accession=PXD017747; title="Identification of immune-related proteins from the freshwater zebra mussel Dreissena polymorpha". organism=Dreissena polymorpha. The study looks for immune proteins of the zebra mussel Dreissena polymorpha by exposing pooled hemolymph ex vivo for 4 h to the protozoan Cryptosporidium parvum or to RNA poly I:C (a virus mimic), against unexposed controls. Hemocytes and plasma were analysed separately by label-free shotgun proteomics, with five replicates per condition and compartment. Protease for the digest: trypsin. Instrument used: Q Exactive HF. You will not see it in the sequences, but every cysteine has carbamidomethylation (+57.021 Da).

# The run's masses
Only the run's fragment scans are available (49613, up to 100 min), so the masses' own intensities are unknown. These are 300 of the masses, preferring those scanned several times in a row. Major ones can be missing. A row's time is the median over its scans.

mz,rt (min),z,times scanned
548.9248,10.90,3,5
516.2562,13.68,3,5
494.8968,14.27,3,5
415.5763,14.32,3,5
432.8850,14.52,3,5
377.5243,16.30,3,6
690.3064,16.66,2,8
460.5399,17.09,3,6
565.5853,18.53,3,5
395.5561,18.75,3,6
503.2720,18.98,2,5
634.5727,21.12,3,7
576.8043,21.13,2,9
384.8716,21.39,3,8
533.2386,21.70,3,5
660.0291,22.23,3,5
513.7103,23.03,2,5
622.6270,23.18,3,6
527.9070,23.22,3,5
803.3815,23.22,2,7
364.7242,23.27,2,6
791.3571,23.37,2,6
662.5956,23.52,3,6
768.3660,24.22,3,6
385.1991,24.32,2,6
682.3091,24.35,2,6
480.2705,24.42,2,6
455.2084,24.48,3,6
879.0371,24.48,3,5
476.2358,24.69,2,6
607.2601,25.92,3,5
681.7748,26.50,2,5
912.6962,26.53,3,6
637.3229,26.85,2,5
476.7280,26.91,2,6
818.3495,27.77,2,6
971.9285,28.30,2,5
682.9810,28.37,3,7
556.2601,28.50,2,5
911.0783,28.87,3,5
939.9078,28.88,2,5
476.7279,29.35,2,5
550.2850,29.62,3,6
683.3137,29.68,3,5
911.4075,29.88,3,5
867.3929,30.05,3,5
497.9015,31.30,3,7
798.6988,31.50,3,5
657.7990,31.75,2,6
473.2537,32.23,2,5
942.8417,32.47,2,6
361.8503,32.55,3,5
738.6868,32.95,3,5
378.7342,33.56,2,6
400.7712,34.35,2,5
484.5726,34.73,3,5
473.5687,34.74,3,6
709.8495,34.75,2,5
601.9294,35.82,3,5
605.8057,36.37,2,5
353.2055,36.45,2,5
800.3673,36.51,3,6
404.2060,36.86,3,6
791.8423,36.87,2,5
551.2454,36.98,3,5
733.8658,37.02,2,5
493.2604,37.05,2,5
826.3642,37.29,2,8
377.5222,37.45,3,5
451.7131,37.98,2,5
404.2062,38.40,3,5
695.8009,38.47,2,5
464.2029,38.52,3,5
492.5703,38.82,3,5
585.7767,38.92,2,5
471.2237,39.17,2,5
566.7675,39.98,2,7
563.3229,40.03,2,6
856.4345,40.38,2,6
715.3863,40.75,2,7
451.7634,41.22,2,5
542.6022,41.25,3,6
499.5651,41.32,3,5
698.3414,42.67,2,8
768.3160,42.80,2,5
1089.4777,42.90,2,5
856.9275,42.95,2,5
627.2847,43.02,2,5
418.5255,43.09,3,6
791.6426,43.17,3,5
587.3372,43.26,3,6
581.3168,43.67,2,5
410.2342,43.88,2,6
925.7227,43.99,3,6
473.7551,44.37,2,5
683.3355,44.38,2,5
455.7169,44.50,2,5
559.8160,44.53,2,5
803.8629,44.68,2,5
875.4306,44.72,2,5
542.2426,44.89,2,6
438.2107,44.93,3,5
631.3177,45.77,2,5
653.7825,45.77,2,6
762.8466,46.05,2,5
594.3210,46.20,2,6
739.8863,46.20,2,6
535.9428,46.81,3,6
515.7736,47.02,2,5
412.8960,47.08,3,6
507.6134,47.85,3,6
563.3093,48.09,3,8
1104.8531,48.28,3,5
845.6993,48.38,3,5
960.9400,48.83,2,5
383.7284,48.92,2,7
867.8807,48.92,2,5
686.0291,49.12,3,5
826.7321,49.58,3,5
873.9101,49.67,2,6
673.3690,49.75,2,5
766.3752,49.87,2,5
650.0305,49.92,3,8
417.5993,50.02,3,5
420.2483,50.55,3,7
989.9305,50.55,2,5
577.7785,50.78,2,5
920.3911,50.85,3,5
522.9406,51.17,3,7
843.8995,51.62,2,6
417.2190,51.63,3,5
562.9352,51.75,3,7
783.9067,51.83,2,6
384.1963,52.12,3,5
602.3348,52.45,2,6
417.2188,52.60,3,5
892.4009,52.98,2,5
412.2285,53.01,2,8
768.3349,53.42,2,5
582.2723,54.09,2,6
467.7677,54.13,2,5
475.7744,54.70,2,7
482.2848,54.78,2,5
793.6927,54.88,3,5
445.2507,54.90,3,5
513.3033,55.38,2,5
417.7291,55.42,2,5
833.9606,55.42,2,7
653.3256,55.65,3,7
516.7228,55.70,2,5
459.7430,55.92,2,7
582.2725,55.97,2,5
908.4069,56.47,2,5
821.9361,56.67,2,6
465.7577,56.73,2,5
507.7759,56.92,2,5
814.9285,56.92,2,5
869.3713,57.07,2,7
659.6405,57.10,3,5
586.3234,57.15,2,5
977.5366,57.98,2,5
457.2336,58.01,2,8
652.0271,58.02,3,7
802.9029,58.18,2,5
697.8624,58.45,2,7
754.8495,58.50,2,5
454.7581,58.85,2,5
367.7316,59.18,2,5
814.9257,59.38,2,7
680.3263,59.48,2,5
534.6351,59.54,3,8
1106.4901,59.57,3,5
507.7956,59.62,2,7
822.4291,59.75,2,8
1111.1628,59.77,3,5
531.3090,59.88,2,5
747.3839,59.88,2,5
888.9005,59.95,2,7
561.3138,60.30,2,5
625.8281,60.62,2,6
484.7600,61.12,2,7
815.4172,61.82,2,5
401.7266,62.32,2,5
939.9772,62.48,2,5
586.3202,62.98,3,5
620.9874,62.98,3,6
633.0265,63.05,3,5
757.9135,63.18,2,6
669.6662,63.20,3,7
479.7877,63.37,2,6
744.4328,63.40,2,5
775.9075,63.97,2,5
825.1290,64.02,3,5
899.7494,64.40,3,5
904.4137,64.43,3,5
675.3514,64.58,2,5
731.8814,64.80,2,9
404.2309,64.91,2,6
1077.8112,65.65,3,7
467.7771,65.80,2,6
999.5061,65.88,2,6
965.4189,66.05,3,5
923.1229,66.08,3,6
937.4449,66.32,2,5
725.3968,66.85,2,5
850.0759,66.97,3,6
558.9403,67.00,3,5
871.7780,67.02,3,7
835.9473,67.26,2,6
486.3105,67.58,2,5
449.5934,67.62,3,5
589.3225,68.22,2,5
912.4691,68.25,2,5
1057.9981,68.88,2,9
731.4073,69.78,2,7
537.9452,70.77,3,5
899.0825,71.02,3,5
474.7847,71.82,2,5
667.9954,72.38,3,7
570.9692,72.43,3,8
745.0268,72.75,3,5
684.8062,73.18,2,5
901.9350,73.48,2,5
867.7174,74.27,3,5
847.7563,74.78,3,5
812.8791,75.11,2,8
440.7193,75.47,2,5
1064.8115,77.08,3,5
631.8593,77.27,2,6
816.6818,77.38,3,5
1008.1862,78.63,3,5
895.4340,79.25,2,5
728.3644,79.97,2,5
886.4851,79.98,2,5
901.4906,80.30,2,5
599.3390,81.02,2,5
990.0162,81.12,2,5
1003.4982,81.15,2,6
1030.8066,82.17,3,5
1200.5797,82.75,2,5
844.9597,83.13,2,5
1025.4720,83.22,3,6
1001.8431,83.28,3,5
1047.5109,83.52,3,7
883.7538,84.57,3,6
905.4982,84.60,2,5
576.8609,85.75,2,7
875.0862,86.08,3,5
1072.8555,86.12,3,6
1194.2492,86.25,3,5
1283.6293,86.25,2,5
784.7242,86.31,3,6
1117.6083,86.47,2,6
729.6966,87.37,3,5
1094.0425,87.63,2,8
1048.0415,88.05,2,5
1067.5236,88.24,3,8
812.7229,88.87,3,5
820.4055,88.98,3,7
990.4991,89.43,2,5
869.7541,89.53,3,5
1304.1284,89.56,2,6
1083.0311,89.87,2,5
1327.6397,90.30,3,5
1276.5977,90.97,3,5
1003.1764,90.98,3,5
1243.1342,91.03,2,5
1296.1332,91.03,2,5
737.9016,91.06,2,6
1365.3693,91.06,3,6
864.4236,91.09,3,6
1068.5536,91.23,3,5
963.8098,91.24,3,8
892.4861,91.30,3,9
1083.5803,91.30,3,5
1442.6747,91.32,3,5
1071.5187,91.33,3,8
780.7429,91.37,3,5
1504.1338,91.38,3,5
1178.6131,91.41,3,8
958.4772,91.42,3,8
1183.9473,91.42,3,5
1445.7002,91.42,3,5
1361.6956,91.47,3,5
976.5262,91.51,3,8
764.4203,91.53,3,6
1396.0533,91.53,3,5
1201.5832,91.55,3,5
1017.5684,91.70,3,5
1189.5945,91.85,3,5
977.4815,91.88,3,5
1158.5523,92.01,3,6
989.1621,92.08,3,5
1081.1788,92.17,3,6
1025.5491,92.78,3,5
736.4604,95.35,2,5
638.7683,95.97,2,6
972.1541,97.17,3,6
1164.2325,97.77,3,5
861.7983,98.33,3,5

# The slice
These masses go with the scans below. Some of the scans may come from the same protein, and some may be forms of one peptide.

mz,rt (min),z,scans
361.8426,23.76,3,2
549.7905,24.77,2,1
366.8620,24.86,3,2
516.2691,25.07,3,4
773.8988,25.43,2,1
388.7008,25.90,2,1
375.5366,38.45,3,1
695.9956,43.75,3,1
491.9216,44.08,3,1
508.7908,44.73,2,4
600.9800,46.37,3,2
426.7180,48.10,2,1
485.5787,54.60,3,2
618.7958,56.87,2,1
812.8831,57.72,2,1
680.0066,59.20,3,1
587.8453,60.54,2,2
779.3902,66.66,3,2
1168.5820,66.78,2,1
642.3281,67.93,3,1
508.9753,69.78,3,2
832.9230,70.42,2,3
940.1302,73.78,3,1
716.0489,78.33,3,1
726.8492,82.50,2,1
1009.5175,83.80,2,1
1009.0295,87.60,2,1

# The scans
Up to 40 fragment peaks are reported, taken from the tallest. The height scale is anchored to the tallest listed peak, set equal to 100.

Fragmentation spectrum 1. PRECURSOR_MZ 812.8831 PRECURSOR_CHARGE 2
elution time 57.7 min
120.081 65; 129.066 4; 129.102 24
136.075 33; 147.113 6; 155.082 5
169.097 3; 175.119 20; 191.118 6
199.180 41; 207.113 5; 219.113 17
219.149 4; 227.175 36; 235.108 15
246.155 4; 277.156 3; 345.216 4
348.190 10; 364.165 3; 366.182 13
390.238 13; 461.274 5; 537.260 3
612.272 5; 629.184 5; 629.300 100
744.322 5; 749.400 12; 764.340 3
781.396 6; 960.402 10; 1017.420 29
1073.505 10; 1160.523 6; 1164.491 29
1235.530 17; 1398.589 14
Assignment: IIYAFGSEDPQNDR (0.99)
Annotation: {"120.081": "imm(F)", "136.075": "imm(Y)", "175.119": "y1", "191.118": "internal-AF-CO", "199.180": "a2", "207.113": "internal-YA-CO", "219.113": "internal-AF", "227.175": "b2", "235.108": "internal-YA", "277.156": "internal-IY", "348.190": "internal-IYA", "390.238": "b3", "461.274": "b4", "612.272": "y5-NH3", "629.300": "y5", "744.322": "y6", "960.402": "y8", "1017.420": "y9", "1164.491": "y10", "1235.530": "y11", "1398.589": "y12"}

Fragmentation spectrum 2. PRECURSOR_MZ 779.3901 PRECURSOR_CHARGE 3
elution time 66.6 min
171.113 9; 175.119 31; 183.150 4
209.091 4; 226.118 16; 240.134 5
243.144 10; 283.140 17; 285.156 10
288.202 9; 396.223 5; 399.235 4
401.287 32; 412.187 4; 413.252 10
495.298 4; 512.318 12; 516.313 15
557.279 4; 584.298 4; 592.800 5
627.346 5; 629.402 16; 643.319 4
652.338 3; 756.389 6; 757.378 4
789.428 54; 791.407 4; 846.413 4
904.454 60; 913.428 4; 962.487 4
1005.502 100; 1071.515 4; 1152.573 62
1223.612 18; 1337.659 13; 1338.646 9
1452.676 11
Assignment: IGNKVDEKDNAFTDCLDLLR (0.99)
Annotation: {"171.113": "b2", "175.119": "y1", "243.144": "internal-NK", "285.156": "b3", "288.202": "y2", "396.223": "b4-NH3", "399.235": "internal-GNKV", "401.287": "y3", "413.252": "b4", "495.298": "b5-NH3", "512.318": "b5", "516.313": "y4", "557.279": "b10++", "592.800": "b11++", "627.346": "b6", "629.402": "y5", "756.389": "b7", "789.428": "y6", "846.413": "y14-H2O++", "904.454": "y7", "1005.502": "y8", "1152.573": "y9", "1223.612": "y10", "1337.659": "y11", "1452.676": "y12"}

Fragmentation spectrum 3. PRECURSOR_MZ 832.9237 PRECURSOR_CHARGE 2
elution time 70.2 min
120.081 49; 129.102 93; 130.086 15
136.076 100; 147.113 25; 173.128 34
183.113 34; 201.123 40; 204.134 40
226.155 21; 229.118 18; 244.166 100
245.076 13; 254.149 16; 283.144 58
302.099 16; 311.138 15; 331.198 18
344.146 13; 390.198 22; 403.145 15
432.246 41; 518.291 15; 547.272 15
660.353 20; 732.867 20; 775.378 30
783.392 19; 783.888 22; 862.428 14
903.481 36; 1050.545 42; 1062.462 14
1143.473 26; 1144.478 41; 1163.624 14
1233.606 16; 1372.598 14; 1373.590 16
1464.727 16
Assignment: VTADDLFKDIDTSPK (0.75)
Annotation: {"120.081": "imm(F)", "129.102": "y1-H2O", "130.086": "y1-NH3", "147.113": "y1", "173.128": "a2", "183.113": "b2-H2O", "201.123": "b2", "226.155": "y2-H2O", "229.118": "internal-DL", "244.166": "y2", "254.149": "b3-H2O", "302.099": "internal-ADD", "331.198": "y3", "344.146": "internal-DDL", "403.145": "internal-TADD", "432.246": "y4", "547.272": "y5", "660.353": "y6", "732.867": "y13++", "775.378": "y7", "783.392": "y14++", "783.888": "y14++ 13C", "903.481": "y8", "1050.545": "y9", "1163.624": "y10", "1233.606": "b11", "1464.727": "y13"}

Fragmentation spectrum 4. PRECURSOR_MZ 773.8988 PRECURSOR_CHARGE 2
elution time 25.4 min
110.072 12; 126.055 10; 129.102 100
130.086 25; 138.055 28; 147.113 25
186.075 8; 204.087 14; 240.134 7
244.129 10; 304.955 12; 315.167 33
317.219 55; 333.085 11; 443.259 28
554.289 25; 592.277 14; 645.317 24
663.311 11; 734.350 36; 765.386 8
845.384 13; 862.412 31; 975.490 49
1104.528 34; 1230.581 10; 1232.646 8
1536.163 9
Assignment: KADKEIQAACDGLK (0.99)
Annotation: {"129.102": "y1-H2O", "130.086": "y1-NH3", "147.113": "y1", "244.129": "internal-DK", "315.167": "b3", "317.219": "y3", "333.085": "internal-CDG", "443.259": "b4", "554.289": "b5-H2O", "592.277": "y5", "663.311": "y6", "734.350": "y7", "765.386": "prec-NH3++", "845.384": "y8-NH3", "862.412": "y8", "975.490": "y9", "1104.528": "y10", "1230.581": "b11", "1232.646": "y11"}

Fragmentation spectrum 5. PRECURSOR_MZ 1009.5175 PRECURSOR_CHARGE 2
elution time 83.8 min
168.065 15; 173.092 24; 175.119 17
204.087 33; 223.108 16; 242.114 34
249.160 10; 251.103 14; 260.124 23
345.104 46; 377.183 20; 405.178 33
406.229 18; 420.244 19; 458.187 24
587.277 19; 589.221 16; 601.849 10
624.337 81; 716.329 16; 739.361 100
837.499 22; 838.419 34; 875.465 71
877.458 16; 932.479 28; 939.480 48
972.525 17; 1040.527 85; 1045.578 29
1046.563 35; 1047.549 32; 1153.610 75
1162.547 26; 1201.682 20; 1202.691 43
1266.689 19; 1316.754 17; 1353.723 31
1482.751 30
Assignment: TASYIESLITTVN[Deamidated]GFSSVK (0.99)
Annotation: {"173.092": "b2", "223.108": "internal-SY-CO", "242.114": "b3-H2O", "251.103": "internal-SY", "260.124": "b3", "405.178": "b4-H2O", "420.244": "y4", "624.337": "y6", "739.361": "y7", "838.419": "y8", "939.480": "y9", "1040.527": "y10", "1153.610": "y11", "1266.689": "y12", "1353.723": "y13", "1482.751": "y14"}

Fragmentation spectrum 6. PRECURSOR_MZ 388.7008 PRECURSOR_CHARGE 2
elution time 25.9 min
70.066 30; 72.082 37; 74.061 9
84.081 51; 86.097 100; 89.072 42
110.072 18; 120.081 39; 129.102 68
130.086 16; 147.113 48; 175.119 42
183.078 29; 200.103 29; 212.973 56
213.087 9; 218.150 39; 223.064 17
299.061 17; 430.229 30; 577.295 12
Assignment: AQFPDAK (0.80)
Annotation: {"70.066": "imm(P)", "84.081": "imm(K-NH3)", "120.081": "imm(F)", "129.102": "y1-H2O", "130.086": "y1-NH3", "147.113": "y1", "183.078": "b2-NH3", "200.103": "b2", "218.150": "y2", "430.229": "y4", "577.295": "y5"}

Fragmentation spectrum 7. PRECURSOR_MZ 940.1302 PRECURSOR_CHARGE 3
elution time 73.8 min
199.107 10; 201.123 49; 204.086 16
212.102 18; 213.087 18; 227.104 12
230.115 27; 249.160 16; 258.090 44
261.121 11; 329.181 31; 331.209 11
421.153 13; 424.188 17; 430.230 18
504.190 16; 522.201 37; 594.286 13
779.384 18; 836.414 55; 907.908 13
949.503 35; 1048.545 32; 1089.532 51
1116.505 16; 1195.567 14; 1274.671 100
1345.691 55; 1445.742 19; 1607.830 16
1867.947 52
Assignment: SLQTPCYTPYYVAPEVLGPEKYDK (0.90)
Annotation: {"199.107": "internal-TP", "201.123": "b2", "212.102": "internal-QT-H2O", "227.104": "internal-PE", "230.115": "internal-QT", "258.090": "internal-PC", "261.121": "internal-PY", "329.181": "b3", "421.153": "internal-PCY", "424.188": "internal-PYY", "430.230": "b4", "522.201": "internal-TPCY", "779.384": "y6", "836.414": "y7", "949.503": "y8", "1274.671": "y11", "1345.691": "y12", "1607.830": "y14", "1867.947": "y16"}

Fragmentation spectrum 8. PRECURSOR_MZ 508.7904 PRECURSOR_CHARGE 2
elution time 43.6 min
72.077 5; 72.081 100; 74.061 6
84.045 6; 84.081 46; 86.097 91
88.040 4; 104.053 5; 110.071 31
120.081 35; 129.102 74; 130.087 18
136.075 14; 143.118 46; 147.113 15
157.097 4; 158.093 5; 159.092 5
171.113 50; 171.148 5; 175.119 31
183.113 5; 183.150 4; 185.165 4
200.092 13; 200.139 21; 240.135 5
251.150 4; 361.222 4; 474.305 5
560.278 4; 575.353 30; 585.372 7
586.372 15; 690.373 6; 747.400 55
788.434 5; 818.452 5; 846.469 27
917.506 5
Assignment: VAVGDTISVR (0.99)
Annotation: {"72.081": "imm(V)", "74.061": "imm(T)", "86.097": "imm(L/I)", "88.040": "imm(D)", "129.102": "internal-VG-CO", "143.118": "a2", "157.097": "internal-VG", "158.093": "y1-NH3", "171.113": "b2", "175.119": "y1", "361.222": "y3", "474.305": "y4", "575.353": "y5", "690.373": "y6", "747.400": "y7", "846.469": "y8", "917.506": "y9"}

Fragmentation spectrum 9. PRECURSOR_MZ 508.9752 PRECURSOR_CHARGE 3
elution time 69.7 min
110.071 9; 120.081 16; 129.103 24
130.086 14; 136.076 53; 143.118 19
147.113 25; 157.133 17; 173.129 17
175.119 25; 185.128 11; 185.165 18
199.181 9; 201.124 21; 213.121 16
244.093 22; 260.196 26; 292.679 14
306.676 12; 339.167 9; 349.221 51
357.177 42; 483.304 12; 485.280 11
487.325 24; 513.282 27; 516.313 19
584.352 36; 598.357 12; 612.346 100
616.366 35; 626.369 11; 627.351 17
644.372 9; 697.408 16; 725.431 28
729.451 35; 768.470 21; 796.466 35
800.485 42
Assignment: VLRNELALENLLK (0.75)
Annotation: {"129.103": "y1-H2O", "130.086": "y1-NH3", "147.113": "y1", "157.133": "internal-LA-CO", "185.128": "internal-LA", "185.165": "a2", "244.093": "internal-NE", "260.196": "y2", "306.676": "b5++", "339.167": "internal-NEL-H2O", "357.177": "internal-NEL", "483.304": "b4", "487.325": "y4", "584.352": "a5", "598.357": "y5-H2O", "612.346": "b5", "616.366": "y5", "725.431": "b6", "729.451": "y6", "768.470": "a7", "796.466": "b7", "800.485": "y7"}

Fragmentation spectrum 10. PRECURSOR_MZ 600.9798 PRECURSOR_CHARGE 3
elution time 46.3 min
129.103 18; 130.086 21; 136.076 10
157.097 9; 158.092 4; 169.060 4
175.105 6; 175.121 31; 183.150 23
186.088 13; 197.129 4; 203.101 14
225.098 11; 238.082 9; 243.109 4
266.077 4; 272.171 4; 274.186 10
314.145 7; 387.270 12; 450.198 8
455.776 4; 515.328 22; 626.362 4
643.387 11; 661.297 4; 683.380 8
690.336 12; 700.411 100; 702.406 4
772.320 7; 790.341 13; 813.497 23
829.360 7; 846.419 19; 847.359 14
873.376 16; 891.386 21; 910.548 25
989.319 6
Assignment: TTFAH[Oxidation]SETPIGQQLVR (0.70)
Annotation: {"158.092": "y1-NH3", "175.105": "a2", "175.121": "y1", "186.088": "internal-GQ", "203.101": "b2", "225.098": "internal-AH[Oxidation]", "274.186": "y2", "314.145": "internal-GQQ", "387.270": "y3", "455.776": "y8++", "515.328": "y4", "626.362": "y5-NH3", "643.387": "y5", "661.297": "b6", "683.380": "y6-NH3", "700.411": "y6", "772.320": "b7-H2O", "790.341": "b7", "813.497": "y7", "873.376": "b8-H2O", "891.386": "b8", "910.548": "y8"}

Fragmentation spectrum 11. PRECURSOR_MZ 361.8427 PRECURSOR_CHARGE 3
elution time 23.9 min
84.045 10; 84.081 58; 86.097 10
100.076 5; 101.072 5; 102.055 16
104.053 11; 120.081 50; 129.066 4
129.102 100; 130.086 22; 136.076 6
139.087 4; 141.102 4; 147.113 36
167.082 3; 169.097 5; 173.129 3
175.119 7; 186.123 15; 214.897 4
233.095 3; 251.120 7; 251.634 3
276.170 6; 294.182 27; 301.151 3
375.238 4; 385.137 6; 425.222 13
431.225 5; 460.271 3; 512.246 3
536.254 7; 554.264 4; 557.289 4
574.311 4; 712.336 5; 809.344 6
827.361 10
Assignment: AGKDGTEMFK (0.99)
Annotation: {"84.045": "imm(E-H2O)", "84.081": "imm(K-NH3)", "101.072": "a2", "102.055": "imm(E)", "104.053": "imm(M)", "120.081": "b3-H2O++", "129.066": "b2", "129.102": "y1-H2O", "130.086": "y1-NH3", "147.113": "y1", "186.123": "internal-GK", "276.170": "y2-H2O", "294.182": "y2", "301.151": "internal-GKD", "425.222": "y3", "512.246": "b6-H2O", "536.254": "y4-H2O", "554.264": "y4", "712.336": "y6", "809.344": "y7-H2O", "827.361": "y7"}

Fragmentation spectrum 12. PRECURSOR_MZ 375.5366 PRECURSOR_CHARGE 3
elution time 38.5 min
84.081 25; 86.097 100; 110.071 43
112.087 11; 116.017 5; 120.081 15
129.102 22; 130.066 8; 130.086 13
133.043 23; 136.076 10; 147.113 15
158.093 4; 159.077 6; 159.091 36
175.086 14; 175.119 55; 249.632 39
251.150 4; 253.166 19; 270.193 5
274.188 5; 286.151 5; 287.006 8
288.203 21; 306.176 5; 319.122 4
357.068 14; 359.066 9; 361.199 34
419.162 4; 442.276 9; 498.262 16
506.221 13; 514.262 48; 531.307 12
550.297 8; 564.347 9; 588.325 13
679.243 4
Assignment: REIDLHWR (0.99)
Annotation: {"86.097": "imm(L/I)", "110.071": "imm(H)", "112.087": "imm(R-NH3)", "158.093": "y1-NH3", "159.091": "imm(W)", "175.119": "y1", "249.632": "y3++", "251.150": "internal-LH", "286.151": "b2", "306.176": "y4++", "361.199": "y2", "498.262": "y3", "514.262": "b4"}

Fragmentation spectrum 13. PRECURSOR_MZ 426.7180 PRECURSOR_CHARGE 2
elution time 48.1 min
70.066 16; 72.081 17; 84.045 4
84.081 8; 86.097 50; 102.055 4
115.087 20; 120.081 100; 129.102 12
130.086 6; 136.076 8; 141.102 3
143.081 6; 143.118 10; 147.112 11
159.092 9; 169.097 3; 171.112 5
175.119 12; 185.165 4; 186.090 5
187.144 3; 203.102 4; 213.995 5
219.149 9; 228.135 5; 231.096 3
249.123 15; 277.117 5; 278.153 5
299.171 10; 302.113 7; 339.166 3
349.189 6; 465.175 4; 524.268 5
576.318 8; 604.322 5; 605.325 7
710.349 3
Assignment: FELNAMK (0.85)
Annotation: {"84.045": "imm(E-H2O)", "84.081": "imm(K-NH3)", "86.097": "imm(L/I)", "102.055": "imm(E)", "120.081": "imm(F)", "129.102": "y1-H2O", "130.086": "y1-NH3", "147.112": "y1", "228.135": "internal-LN", "249.123": "a2", "277.117": "b2", "278.153": "y2", "299.171": "internal-LNA", "349.189": "y3", "576.318": "y5"}

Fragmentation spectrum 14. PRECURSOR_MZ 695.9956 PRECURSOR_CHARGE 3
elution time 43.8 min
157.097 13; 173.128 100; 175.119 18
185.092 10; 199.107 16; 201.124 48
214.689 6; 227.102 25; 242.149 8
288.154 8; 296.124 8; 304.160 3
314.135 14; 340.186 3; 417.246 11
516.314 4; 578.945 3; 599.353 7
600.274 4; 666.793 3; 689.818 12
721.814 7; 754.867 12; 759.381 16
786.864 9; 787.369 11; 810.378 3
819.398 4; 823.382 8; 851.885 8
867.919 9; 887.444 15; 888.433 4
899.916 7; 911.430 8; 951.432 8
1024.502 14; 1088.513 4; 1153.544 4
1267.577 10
Assignment: SLSPELQNEHQCM[Oxidation]VLER (0.99)
Annotation: {"157.097": "internal-SP-CO", "173.128": "a2", "175.119": "y1", "185.092": "internal-SP", "199.107": "internal-PE-CO", "201.124": "b2", "227.102": "internal-PE", "242.149": "internal-LQ", "288.154": "b3", "296.124": "internal-SPE-H2O", "304.160": "y2", "314.135": "internal-SPE", "340.186": "internal-PEL", "417.246": "y3", "516.314": "y4", "599.353": "y5-CH4SO", "600.274": "y9-H2O++", "721.814": "y11-NH3++", "754.867": "y12-CH4SO++", "759.381": "y6-CH4SO", "786.864": "y12++", "787.369": "y12++ 13C", "823.382": "y6", "867.919": "y14-CH4SO++", "887.444": "y7-CH4SO", "899.916": "y14++", "951.432": "y7", "1024.502": "y8-CH4SO", "1088.513": "y8", "1153.544": "y9-CH4SO", "1267.577": "y10-CH4SO"}

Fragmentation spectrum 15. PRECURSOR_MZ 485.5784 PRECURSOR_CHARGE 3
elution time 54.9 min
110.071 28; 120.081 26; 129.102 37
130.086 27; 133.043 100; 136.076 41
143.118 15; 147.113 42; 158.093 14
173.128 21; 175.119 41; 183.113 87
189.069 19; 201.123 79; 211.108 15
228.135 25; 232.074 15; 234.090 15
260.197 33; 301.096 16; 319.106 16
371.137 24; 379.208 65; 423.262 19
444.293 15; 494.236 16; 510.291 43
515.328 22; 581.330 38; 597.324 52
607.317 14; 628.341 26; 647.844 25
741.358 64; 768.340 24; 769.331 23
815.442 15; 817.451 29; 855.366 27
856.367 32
Assignment: CTGYRPILDGFR (0.99)
Annotation: {"120.081": "imm(F)", "133.043": "a1", "136.076": "imm(Y)", "158.093": "y1-NH3", "175.119": "y1", "234.090": "a2", "301.096": "b3-H2O", "319.106": "b3", "379.208": "y3", "494.236": "y4", "597.324": "y10++", "607.317": "y5", "647.844": "y11++", "817.451": "y7"}

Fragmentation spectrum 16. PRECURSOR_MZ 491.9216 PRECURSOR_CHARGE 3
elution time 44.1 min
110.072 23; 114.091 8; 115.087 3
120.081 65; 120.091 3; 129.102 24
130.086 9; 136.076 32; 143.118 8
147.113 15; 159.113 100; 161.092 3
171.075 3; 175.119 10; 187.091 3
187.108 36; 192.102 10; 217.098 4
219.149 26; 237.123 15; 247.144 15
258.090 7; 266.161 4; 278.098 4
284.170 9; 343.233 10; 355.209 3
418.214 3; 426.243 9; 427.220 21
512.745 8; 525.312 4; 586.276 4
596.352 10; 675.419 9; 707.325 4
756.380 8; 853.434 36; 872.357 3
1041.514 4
Assignment: SVVFSTPCAVAAHK (0.99)
Annotation: {"110.072": "imm(H)", "120.081": "imm(F)", "129.102": "y1-H2O", "130.086": "y1-NH3", "147.113": "y1", "159.113": "a2", "187.108": "b2", "219.149": "internal-VF-CO", "247.144": "internal-VF", "258.090": "internal-PC", "266.161": "y2-H2O", "284.170": "y2", "355.209": "y3", "426.243": "y4", "427.220": "y8++", "512.745": "y10-NH3++", "525.312": "y5", "586.276": "y11-NH3++", "596.352": "y6", "756.380": "y7", "853.434": "y8", "1041.514": "y10"}

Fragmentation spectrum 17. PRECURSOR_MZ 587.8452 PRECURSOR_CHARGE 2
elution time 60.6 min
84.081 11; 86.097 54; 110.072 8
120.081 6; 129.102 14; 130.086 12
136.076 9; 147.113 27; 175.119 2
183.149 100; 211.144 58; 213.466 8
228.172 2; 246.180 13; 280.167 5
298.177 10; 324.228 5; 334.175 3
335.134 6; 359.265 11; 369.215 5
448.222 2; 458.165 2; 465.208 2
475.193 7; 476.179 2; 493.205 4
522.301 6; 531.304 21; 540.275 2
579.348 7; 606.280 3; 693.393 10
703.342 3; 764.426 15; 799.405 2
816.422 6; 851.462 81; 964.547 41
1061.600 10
Assignment: LPLSANGYLVK (0.75)
Annotation: {"84.081": "imm(K-NH3)", "86.097": "imm(L/I)", "129.102": "y1-H2O", "130.086": "y1-NH3", "136.076": "imm(Y)", "147.113": "y1", "183.149": "a2", "211.144": "b2", "228.172": "y2-H2O", "246.180": "y2", "280.167": "internal-PLS-H2O", "298.177": "internal-PLS", "324.228": "b3", "334.175": "internal-GYL", "335.134": "internal-NGY", "359.265": "y3", "369.215": "internal-PLSA", "448.222": "internal-NGYL", "522.301": "y10-H2O++", "531.304": "y10++", "540.275": "internal-PLSANG", "579.348": "y5", "693.393": "y6", "764.426": "y7", "799.405": "b8-NH3", "816.422": "b8", "851.462": "y8", "964.547": "y9", "1061.600": "y10"}

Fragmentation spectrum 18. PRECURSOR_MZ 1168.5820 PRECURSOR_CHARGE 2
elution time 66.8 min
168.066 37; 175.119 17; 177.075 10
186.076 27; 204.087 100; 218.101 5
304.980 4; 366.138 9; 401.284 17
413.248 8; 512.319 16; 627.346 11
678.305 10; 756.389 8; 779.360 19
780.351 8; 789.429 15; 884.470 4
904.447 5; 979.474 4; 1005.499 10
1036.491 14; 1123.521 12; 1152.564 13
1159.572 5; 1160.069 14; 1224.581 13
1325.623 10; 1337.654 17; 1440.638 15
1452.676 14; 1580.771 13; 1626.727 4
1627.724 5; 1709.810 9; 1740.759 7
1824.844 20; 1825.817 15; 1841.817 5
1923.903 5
Same neutral mass as scan 2, in a different charge state and at about the same time. Shared peaks include scan 2's y1, y3, y6, y7, y8, y9, y11 and y12.
Assignment: IGNKVDEKDNAFTDCLDLLR (0.99)
Annotation: {"175.119": "y1", "401.284": "y3", "413.248": "b4", "512.319": "b5", "627.346": "b6", "756.389": "b7", "789.429": "y6", "884.470": "b8", "904.447": "y7", "1005.499": "y8", "1152.564": "y9", "1159.572": "prec-H2O++", "1160.069": "prec-NH3++", "1337.654": "y11", "1452.676": "y12", "1580.771": "y13", "1709.810": "y14", "1824.844": "y15", "1923.903": "y16"}

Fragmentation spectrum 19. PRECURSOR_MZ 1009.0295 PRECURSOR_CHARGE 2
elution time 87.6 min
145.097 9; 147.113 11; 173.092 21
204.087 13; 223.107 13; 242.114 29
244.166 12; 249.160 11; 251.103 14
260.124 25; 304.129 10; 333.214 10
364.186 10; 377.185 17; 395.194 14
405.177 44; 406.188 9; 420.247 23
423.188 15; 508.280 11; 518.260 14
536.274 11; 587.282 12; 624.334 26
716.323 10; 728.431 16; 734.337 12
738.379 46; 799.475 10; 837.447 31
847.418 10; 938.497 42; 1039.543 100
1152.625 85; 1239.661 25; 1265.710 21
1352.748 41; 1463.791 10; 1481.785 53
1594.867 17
Relative to scan 5, the neutral mass is about 0.98 Da lighter. The peaks in common include scan 5's b2, b3, y4 and y6. Shifted by that mass: that scan's y7 to 738.379, y8 to 837.447, y9 to 938.497, y10 to 1039.543, y11 to 1152.625.
Assignment: TASYIESLITTVNGFSSVK (0.99)
Annotation: {"145.097": "a2", "147.113": "y1", "173.092": "b2", "223.107": "internal-SY-CO", "242.114": "b3-H2O", "251.103": "internal-SY", "260.124": "b3", "333.214": "y3", "364.186": "internal-SYI", "395.194": "a4", "405.177": "b4-H2O", "420.247": "y4", "423.188": "b4", "508.280": "a5", "518.260": "b5-H2O", "536.274": "b5", "624.334": "y6", "734.337": "b7-H2O", "738.379": "y7", "837.447": "y8", "847.418": "b8-H2O", "938.497": "y9", "1039.543": "y10", "1152.625": "y11", "1265.710": "y12", "1352.748": "y13", "1481.785": "y14", "1594.867": "y15"}

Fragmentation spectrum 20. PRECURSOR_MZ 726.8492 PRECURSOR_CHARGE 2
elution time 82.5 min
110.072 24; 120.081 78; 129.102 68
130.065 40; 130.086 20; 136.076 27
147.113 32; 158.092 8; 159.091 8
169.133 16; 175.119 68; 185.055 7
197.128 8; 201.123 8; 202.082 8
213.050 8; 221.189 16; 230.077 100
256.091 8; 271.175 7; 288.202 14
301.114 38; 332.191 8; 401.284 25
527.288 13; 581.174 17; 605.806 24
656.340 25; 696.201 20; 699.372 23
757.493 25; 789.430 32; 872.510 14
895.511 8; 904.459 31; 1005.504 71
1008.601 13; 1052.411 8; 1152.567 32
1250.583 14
Against scan 2, this peptide measures about 883.46 Da lighter. Recurring here: that scan's y1, y2, y3, y6, y7, y8 and y9.
Assignment: DNAFTDCLDLLR (0.90)
Annotation: {"120.081": "imm(F)", "158.092": "y1-NH3", "175.119": "y1", "202.082": "a2", "213.050": "b2-NH3", "230.077": "b2", "271.175": "y2-NH3", "288.202": "y2", "301.114": "b3", "401.284": "y3", "789.430": "y6", "904.459": "y7", "1005.504": "y8", "1052.411": "b9", "1152.567": "y9"}

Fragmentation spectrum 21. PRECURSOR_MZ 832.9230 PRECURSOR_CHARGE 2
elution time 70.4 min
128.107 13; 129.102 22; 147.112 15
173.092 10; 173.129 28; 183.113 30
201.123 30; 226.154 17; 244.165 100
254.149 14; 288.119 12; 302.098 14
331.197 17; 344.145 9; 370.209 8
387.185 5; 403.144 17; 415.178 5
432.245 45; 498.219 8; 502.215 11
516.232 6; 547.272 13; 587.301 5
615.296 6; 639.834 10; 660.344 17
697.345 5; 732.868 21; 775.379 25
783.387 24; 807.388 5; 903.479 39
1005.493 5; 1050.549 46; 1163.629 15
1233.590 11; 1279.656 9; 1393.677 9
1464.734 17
Assignment: VTADDLFKDIDTSPK (0.75)
Annotation: {"129.102": "y1-H2O", "147.112": "y1", "173.092": "internal-TA", "173.129": "a2", "183.113": "b2-H2O", "201.123": "b2", "226.154": "y2-H2O", "244.165": "y2", "254.149": "b3-H2O", "288.119": "internal-TAD", "302.098": "internal-ADD", "331.197": "y3", "344.145": "internal-DDL", "387.185": "b4", "403.144": "internal-TADD", "432.245": "y4", "502.215": "b5", "547.272": "y5", "587.301": "a6", "615.296": "b6", "639.834": "y11++", "660.344": "y6", "697.345": "y12++", "732.868": "y13++", "775.379": "y7", "783.387": "y14++", "903.479": "y8", "1005.493": "b9", "1050.549": "y9", "1163.629": "y10", "1233.590": "b11", "1393.677": "y12", "1464.734": "y13"}

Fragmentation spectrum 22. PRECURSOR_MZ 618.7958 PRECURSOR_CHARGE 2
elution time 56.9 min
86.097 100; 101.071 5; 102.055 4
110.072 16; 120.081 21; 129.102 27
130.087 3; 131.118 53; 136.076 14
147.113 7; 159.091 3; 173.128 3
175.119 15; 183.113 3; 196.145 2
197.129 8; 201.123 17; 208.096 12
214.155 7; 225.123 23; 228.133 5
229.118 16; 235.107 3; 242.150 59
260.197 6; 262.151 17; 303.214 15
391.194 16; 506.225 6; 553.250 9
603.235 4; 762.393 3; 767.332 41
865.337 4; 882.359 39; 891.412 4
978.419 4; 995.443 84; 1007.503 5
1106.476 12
Assignment: LQLDFNDESR (0.99)
Annotation: {"86.097": "imm(L/I)", "101.071": "imm(Q)", "102.055": "imm(E)", "120.081": "imm(F)", "175.119": "y1", "201.123": "internal-LD-CO", "214.155": "a2", "225.123": "b2-NH3", "229.118": "internal-LD", "242.150": "b2", "262.151": "y2", "391.194": "y3", "506.225": "y4", "553.250": "y9-H2O++", "603.235": "y5-NH3", "767.332": "y6", "865.337": "y7-NH3", "882.359": "y7", "978.419": "y8-NH3", "995.443": "y8", "1106.476": "y9-NH3"}

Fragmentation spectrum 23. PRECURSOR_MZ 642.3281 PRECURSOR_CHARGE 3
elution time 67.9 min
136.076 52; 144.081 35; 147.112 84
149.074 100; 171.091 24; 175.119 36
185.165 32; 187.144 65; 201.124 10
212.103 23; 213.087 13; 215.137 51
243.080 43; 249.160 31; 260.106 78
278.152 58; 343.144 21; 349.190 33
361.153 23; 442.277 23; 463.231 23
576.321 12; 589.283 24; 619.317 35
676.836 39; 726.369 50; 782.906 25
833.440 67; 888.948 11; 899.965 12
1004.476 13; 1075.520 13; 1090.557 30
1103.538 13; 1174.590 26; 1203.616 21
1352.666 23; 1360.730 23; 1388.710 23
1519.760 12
Relative to scan 13, the neutral mass is about 1072.54 Da heavier. Shared peaks include that scan's y1, y2, y3 and y5.
Assignment: MQTLVDQTRFELNAMK (0.99)
Annotation: {"147.112": "y1", "187.144": "internal-TL-CO", "215.137": "internal-TL", "243.080": "b2-NH3", "260.106": "b2", "278.152": "y2", "343.144": "b3-H2O", "349.190": "y3", "361.153": "b3", "463.231": "y4", "576.321": "y5", "619.317": "y10++", "676.836": "y11++", "726.369": "y12++", "782.906": "y13++", "833.440": "y14++", "888.948": "y15-NH3++", "1352.666": "y11"}

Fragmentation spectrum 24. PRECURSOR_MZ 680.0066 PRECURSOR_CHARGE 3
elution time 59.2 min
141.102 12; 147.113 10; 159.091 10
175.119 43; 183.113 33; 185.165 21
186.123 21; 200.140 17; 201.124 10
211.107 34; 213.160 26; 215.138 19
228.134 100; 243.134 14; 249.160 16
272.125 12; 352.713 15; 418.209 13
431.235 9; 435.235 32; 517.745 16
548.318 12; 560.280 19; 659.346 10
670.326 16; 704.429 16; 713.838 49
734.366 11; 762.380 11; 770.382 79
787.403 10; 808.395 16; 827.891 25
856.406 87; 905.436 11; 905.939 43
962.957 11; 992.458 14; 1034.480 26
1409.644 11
Assignment: LNVGDISYNENDRIPYR (0.99)
Annotation: {"175.119": "y1", "183.113": "internal-IS-H2O", "200.140": "a2", "201.124": "internal-IS", "211.107": "b2-NH3", "228.134": "b2", "272.125": "internal-VGD", "352.713": "y5++", "418.209": "y3-NH3", "435.235": "y3", "548.318": "y4", "670.326": "y10++", "704.429": "y5", "713.838": "y11++", "770.382": "y12++", "827.891": "y13++", "856.406": "y14++", "905.939": "y15++", "962.957": "y16++", "1409.644": "y11-NH3"}

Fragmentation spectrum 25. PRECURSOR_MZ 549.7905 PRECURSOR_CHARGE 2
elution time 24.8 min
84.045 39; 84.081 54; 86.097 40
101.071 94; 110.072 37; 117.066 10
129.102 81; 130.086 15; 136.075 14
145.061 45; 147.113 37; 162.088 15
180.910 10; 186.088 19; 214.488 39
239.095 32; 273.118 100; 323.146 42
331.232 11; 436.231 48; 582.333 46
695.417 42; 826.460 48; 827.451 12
Assignment: SGQMLGGHAIK (0.99)
Annotation: {"84.045": "imm(Q-NH3)", "84.081": "imm(K-NH3)", "86.097": "imm(L/I)", "101.071": "imm(Q)", "110.072": "imm(H)", "117.066": "a2", "129.102": "y1-H2O", "130.086": "y1-NH3", "145.061": "b2", "147.113": "y1", "186.088": "internal-GQ", "273.118": "b3", "323.146": "internal-GGHA", "331.232": "y3", "582.333": "y6", "695.417": "y7", "826.460": "y8"}

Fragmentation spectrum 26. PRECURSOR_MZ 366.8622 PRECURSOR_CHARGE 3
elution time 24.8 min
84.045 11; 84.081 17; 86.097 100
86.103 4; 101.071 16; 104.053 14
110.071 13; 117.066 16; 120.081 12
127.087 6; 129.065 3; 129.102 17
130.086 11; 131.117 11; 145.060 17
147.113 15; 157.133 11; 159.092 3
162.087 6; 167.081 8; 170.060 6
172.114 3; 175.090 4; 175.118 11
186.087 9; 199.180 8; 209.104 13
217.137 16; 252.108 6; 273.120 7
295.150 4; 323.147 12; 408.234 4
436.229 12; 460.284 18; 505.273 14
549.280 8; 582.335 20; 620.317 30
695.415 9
The same neutral mass as scan 25, in a different charge state and at about the same time. The peaks in common include that scan's b2, b3, y1, y6 and y7.
Assignment: SGQMLGGHAIK (0.99)
Annotation: {"84.045": "imm(Q-NH3)", "84.081": "imm(K-NH3)", "86.097": "imm(L/I)", "101.071": "imm(Q)", "104.053": "imm(M)", "110.071": "imm(H)", "117.066": "a2", "129.102": "y1-H2O", "130.086": "y1-NH3", "145.060": "b2", "147.113": "y1", "186.087": "internal-GQ", "209.104": "internal-HA", "252.108": "internal-GGH", "273.120": "b3", "323.147": "internal-GGHA", "582.335": "y6", "695.415": "y7"}

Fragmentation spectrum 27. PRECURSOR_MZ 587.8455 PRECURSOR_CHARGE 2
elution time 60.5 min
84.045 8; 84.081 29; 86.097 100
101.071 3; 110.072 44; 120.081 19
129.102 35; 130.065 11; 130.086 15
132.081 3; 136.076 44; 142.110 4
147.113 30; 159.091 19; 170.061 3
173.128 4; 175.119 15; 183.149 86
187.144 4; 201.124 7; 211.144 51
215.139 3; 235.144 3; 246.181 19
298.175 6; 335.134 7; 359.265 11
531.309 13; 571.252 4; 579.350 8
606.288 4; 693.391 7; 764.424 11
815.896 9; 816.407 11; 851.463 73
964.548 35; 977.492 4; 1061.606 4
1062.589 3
Assignment: LPLSANGYLVK (0.75)
Annotation: {"84.081": "imm(K-NH3)", "86.097": "imm(L/I)", "129.102": "y1-H2O", "130.086": "y1-NH3", "136.076": "imm(Y)", "147.113": "y1", "173.128": "internal-LS-CO", "183.149": "a2", "201.124": "internal-LS", "211.144": "b2", "246.181": "y2", "298.175": "internal-PLS", "335.134": "internal-NGY", "359.265": "y3", "531.309": "y10++", "579.350": "y5", "693.391": "y6", "764.424": "y7", "851.463": "y8", "964.548": "y9", "1061.606": "y10"}

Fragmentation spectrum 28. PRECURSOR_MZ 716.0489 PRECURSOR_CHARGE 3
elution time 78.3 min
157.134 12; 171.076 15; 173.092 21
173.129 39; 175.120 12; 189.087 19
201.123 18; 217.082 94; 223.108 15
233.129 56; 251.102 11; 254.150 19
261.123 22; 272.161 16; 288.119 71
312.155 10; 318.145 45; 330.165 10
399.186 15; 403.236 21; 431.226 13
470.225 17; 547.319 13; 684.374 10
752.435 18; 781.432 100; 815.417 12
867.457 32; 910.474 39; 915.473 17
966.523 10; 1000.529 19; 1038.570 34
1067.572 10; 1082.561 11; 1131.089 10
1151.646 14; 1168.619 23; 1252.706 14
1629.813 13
Compared with scan 5, this peptide measures about 128.10 Da heavier. Shared peaks include scan 5's b2. Moved by the same mass: that scan's y6 to 752.435 (y7 here), y7 to 867.457 (y8 here), y8 to 966.523 (y9 here), y9 to 1067.572 (y10 here), y10 to 1168.619 (y11 here).
Assignment: TASYIESLITTVN[Deamidated]GFSSVKK (0.90)
Annotation: {"173.092": "b2", "752.435": "y7", "867.457": "y8", "966.523": "y9", "1067.572": "y10", "1168.619": "y11"}

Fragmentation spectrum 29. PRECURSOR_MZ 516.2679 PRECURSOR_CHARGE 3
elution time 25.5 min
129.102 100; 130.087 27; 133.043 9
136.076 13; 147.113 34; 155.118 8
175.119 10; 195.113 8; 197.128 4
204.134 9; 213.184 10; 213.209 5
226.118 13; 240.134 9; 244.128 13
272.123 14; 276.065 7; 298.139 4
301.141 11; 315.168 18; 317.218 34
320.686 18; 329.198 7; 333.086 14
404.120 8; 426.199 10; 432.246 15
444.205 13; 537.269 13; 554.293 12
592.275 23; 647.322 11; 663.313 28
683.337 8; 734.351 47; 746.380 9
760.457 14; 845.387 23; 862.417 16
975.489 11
The same neutral mass as scan 4, at another charge and at about the same time. Recurring here: that scan's b3, y1, y3, y5, y6, y7, y8 and y9.
Assignment: KADKEIQAACDGLK (0.99)
Annotation: {"129.102": "y1-H2O", "130.087": "y1-NH3", "133.043": "imm(C(cam))", "147.113": "y1", "244.128": "internal-DK", "276.065": "internal-CD", "298.139": "b3-NH3", "315.168": "b3", "317.218": "y3", "333.086": "internal-CDG", "404.120": "internal-ACDG", "432.246": "y4", "554.293": "b5-H2O", "592.275": "y5", "663.313": "y6", "734.351": "y7", "845.387": "y8-NH3", "862.417": "y8", "975.489": "y9"}

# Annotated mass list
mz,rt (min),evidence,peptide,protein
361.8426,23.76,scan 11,AGKDGTEMFK,Cystatin domain-containing protein (A0A9D4CI23)
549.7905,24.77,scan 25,SGQMLGGHAIK,Cathepsin B-like cysteine proteinase (A0A9D4SAV5)
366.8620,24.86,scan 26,SGQMLGGHAIK,Cathepsin B-like cysteine proteinase (A0A9D4SAV5)
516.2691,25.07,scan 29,KADKEIQAACDGLK,Cystatin domain-containing protein (A0A9D4CI23)
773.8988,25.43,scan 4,KADKEIQAACDGLK,Cystatin domain-containing protein (A0A9D4CI23)
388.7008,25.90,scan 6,AQFPDAK (uncertain),"Xanthine dehydrogenase (A0A9D4LLS0), if the peptide is right"
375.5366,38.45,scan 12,REIDLHWR,non-specific serine/threonine protein kinase (A0A9D4MQ90)
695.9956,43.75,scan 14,SLSPELQNEHQCM[Oxidation]VLER,Fibrinogen C-terminal domain-containing protein (A0A9D4MU65)
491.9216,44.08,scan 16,SVVFSTPCAVAAHK,Xanthine dehydrogenase (A0A9D4LLS0)
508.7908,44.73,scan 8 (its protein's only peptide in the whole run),VAVGDTISVR,C1q domain-containing protein (A0A9D3Y5S9) (rests on one peptide)
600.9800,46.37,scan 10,TTFAH[Oxidation]SETPIGQQLVR (uncertain),"Fibrinogen C-terminal domain-containing protein (A0A9D3YBR1), if the peptide is right"
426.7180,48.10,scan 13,FELNAMK,C1q domain-containing protein (A0A9D4BH43)
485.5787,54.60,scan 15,CTGYRPILDGFR,Xanthine dehydrogenase (A0A9D4LLS0)
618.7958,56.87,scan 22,LQLDFNDESR,Fibrinogen C-terminal domain-containing protein (A0A9D4MU65)
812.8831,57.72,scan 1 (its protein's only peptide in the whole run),IIYAFGSEDPQNDR,DOMON domain-containing protein (A0A9D4RT22) (rests on one peptide)
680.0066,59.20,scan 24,LNVGDISYNENDRIPYR,C1q domain-containing protein (A0A9D4BH43)
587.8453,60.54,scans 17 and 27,LPLSANGYLVK (uncertain),-
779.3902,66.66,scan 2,IGNKVDEKDNAFTDCLDLLR,Fibrinogen C-terminal domain-containing protein (A0A9D3YBR1)
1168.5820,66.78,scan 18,IGNKVDEKDNAFTDCLDLLR,Fibrinogen C-terminal domain-containing protein (A0A9D3YBR1)
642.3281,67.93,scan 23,MQTLVDQTRFELNAMK,C1q domain-containing protein (A0A9D4BH43)
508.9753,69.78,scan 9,VLRNELALENLLK (uncertain),-
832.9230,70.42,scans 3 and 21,VTADDLFKDIDTSPK (uncertain),-
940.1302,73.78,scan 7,SLQTPCYTPYYVAPEVLGPEKYDK,non-specific serine/threonine protein kinase (A0A9D4MQ90)
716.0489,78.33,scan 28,TASYIESLITTVN[Deamidated]GFSSVKK,Fibrinogen C-terminal domain-containing protein (A0A9D3YBR1)
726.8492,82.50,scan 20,DNAFTDCLDLLR,Fibrinogen C-terminal domain-containing protein (A0A9D3YBR1)
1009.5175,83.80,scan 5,TASYIESLITTVN[Deamidated]GFSSVK,Fibrinogen C-terminal domain-containing protein (A0A9D3YBR1)
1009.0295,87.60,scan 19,TASYIESLITTVNGFSSVK,Fibrinogen C-terminal domain-containing protein (A0A9D3YBR1)

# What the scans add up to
- Scans 2, 5, 18, 19, 20 and 28: 4 peptides of Fibrinogen C-terminal domain-containing protein (DPMN_084409, A0A9D3YBR1). These scans cover residues 103-122 and 135-154 of its 354 residues. Scan 10 may belong here too.
- Scans 4, 11 and 29: 2 peptides of Cystatin domain-containing protein (DPMN_051146, A0A9D4CI23). These scans cover residues 14-27 and 34-43 of its 105 residues.
- Scans 7 and 12: 2 peptides of non-specific serine/threonine protein kinase (DPMN_005434, A0A9D4MQ90). These scans cover residues 64-71 and 180-203 of its 367 residues.
- Scans 13, 23 and 24: 3 peptides of C1q domain-containing protein (DPMN_192722, A0A9D4BH43). These scans cover residues 90-105 and 119-135 of its 242 residues.
- Scans 14 and 22: 2 peptides of Fibrinogen C-terminal domain-containing protein (DPMN_007927, A0A9D4MU65). These scans cover residues 34-60 of its 390 residues.
- Scans 15 and 16: 2 peptides of Xanthine dehydrogenase (DPMN_101836, A0A9D4LLS0). These scans cover residues 175-186 and 830-843 of its 1013 residues. Scan 6 may belong here too.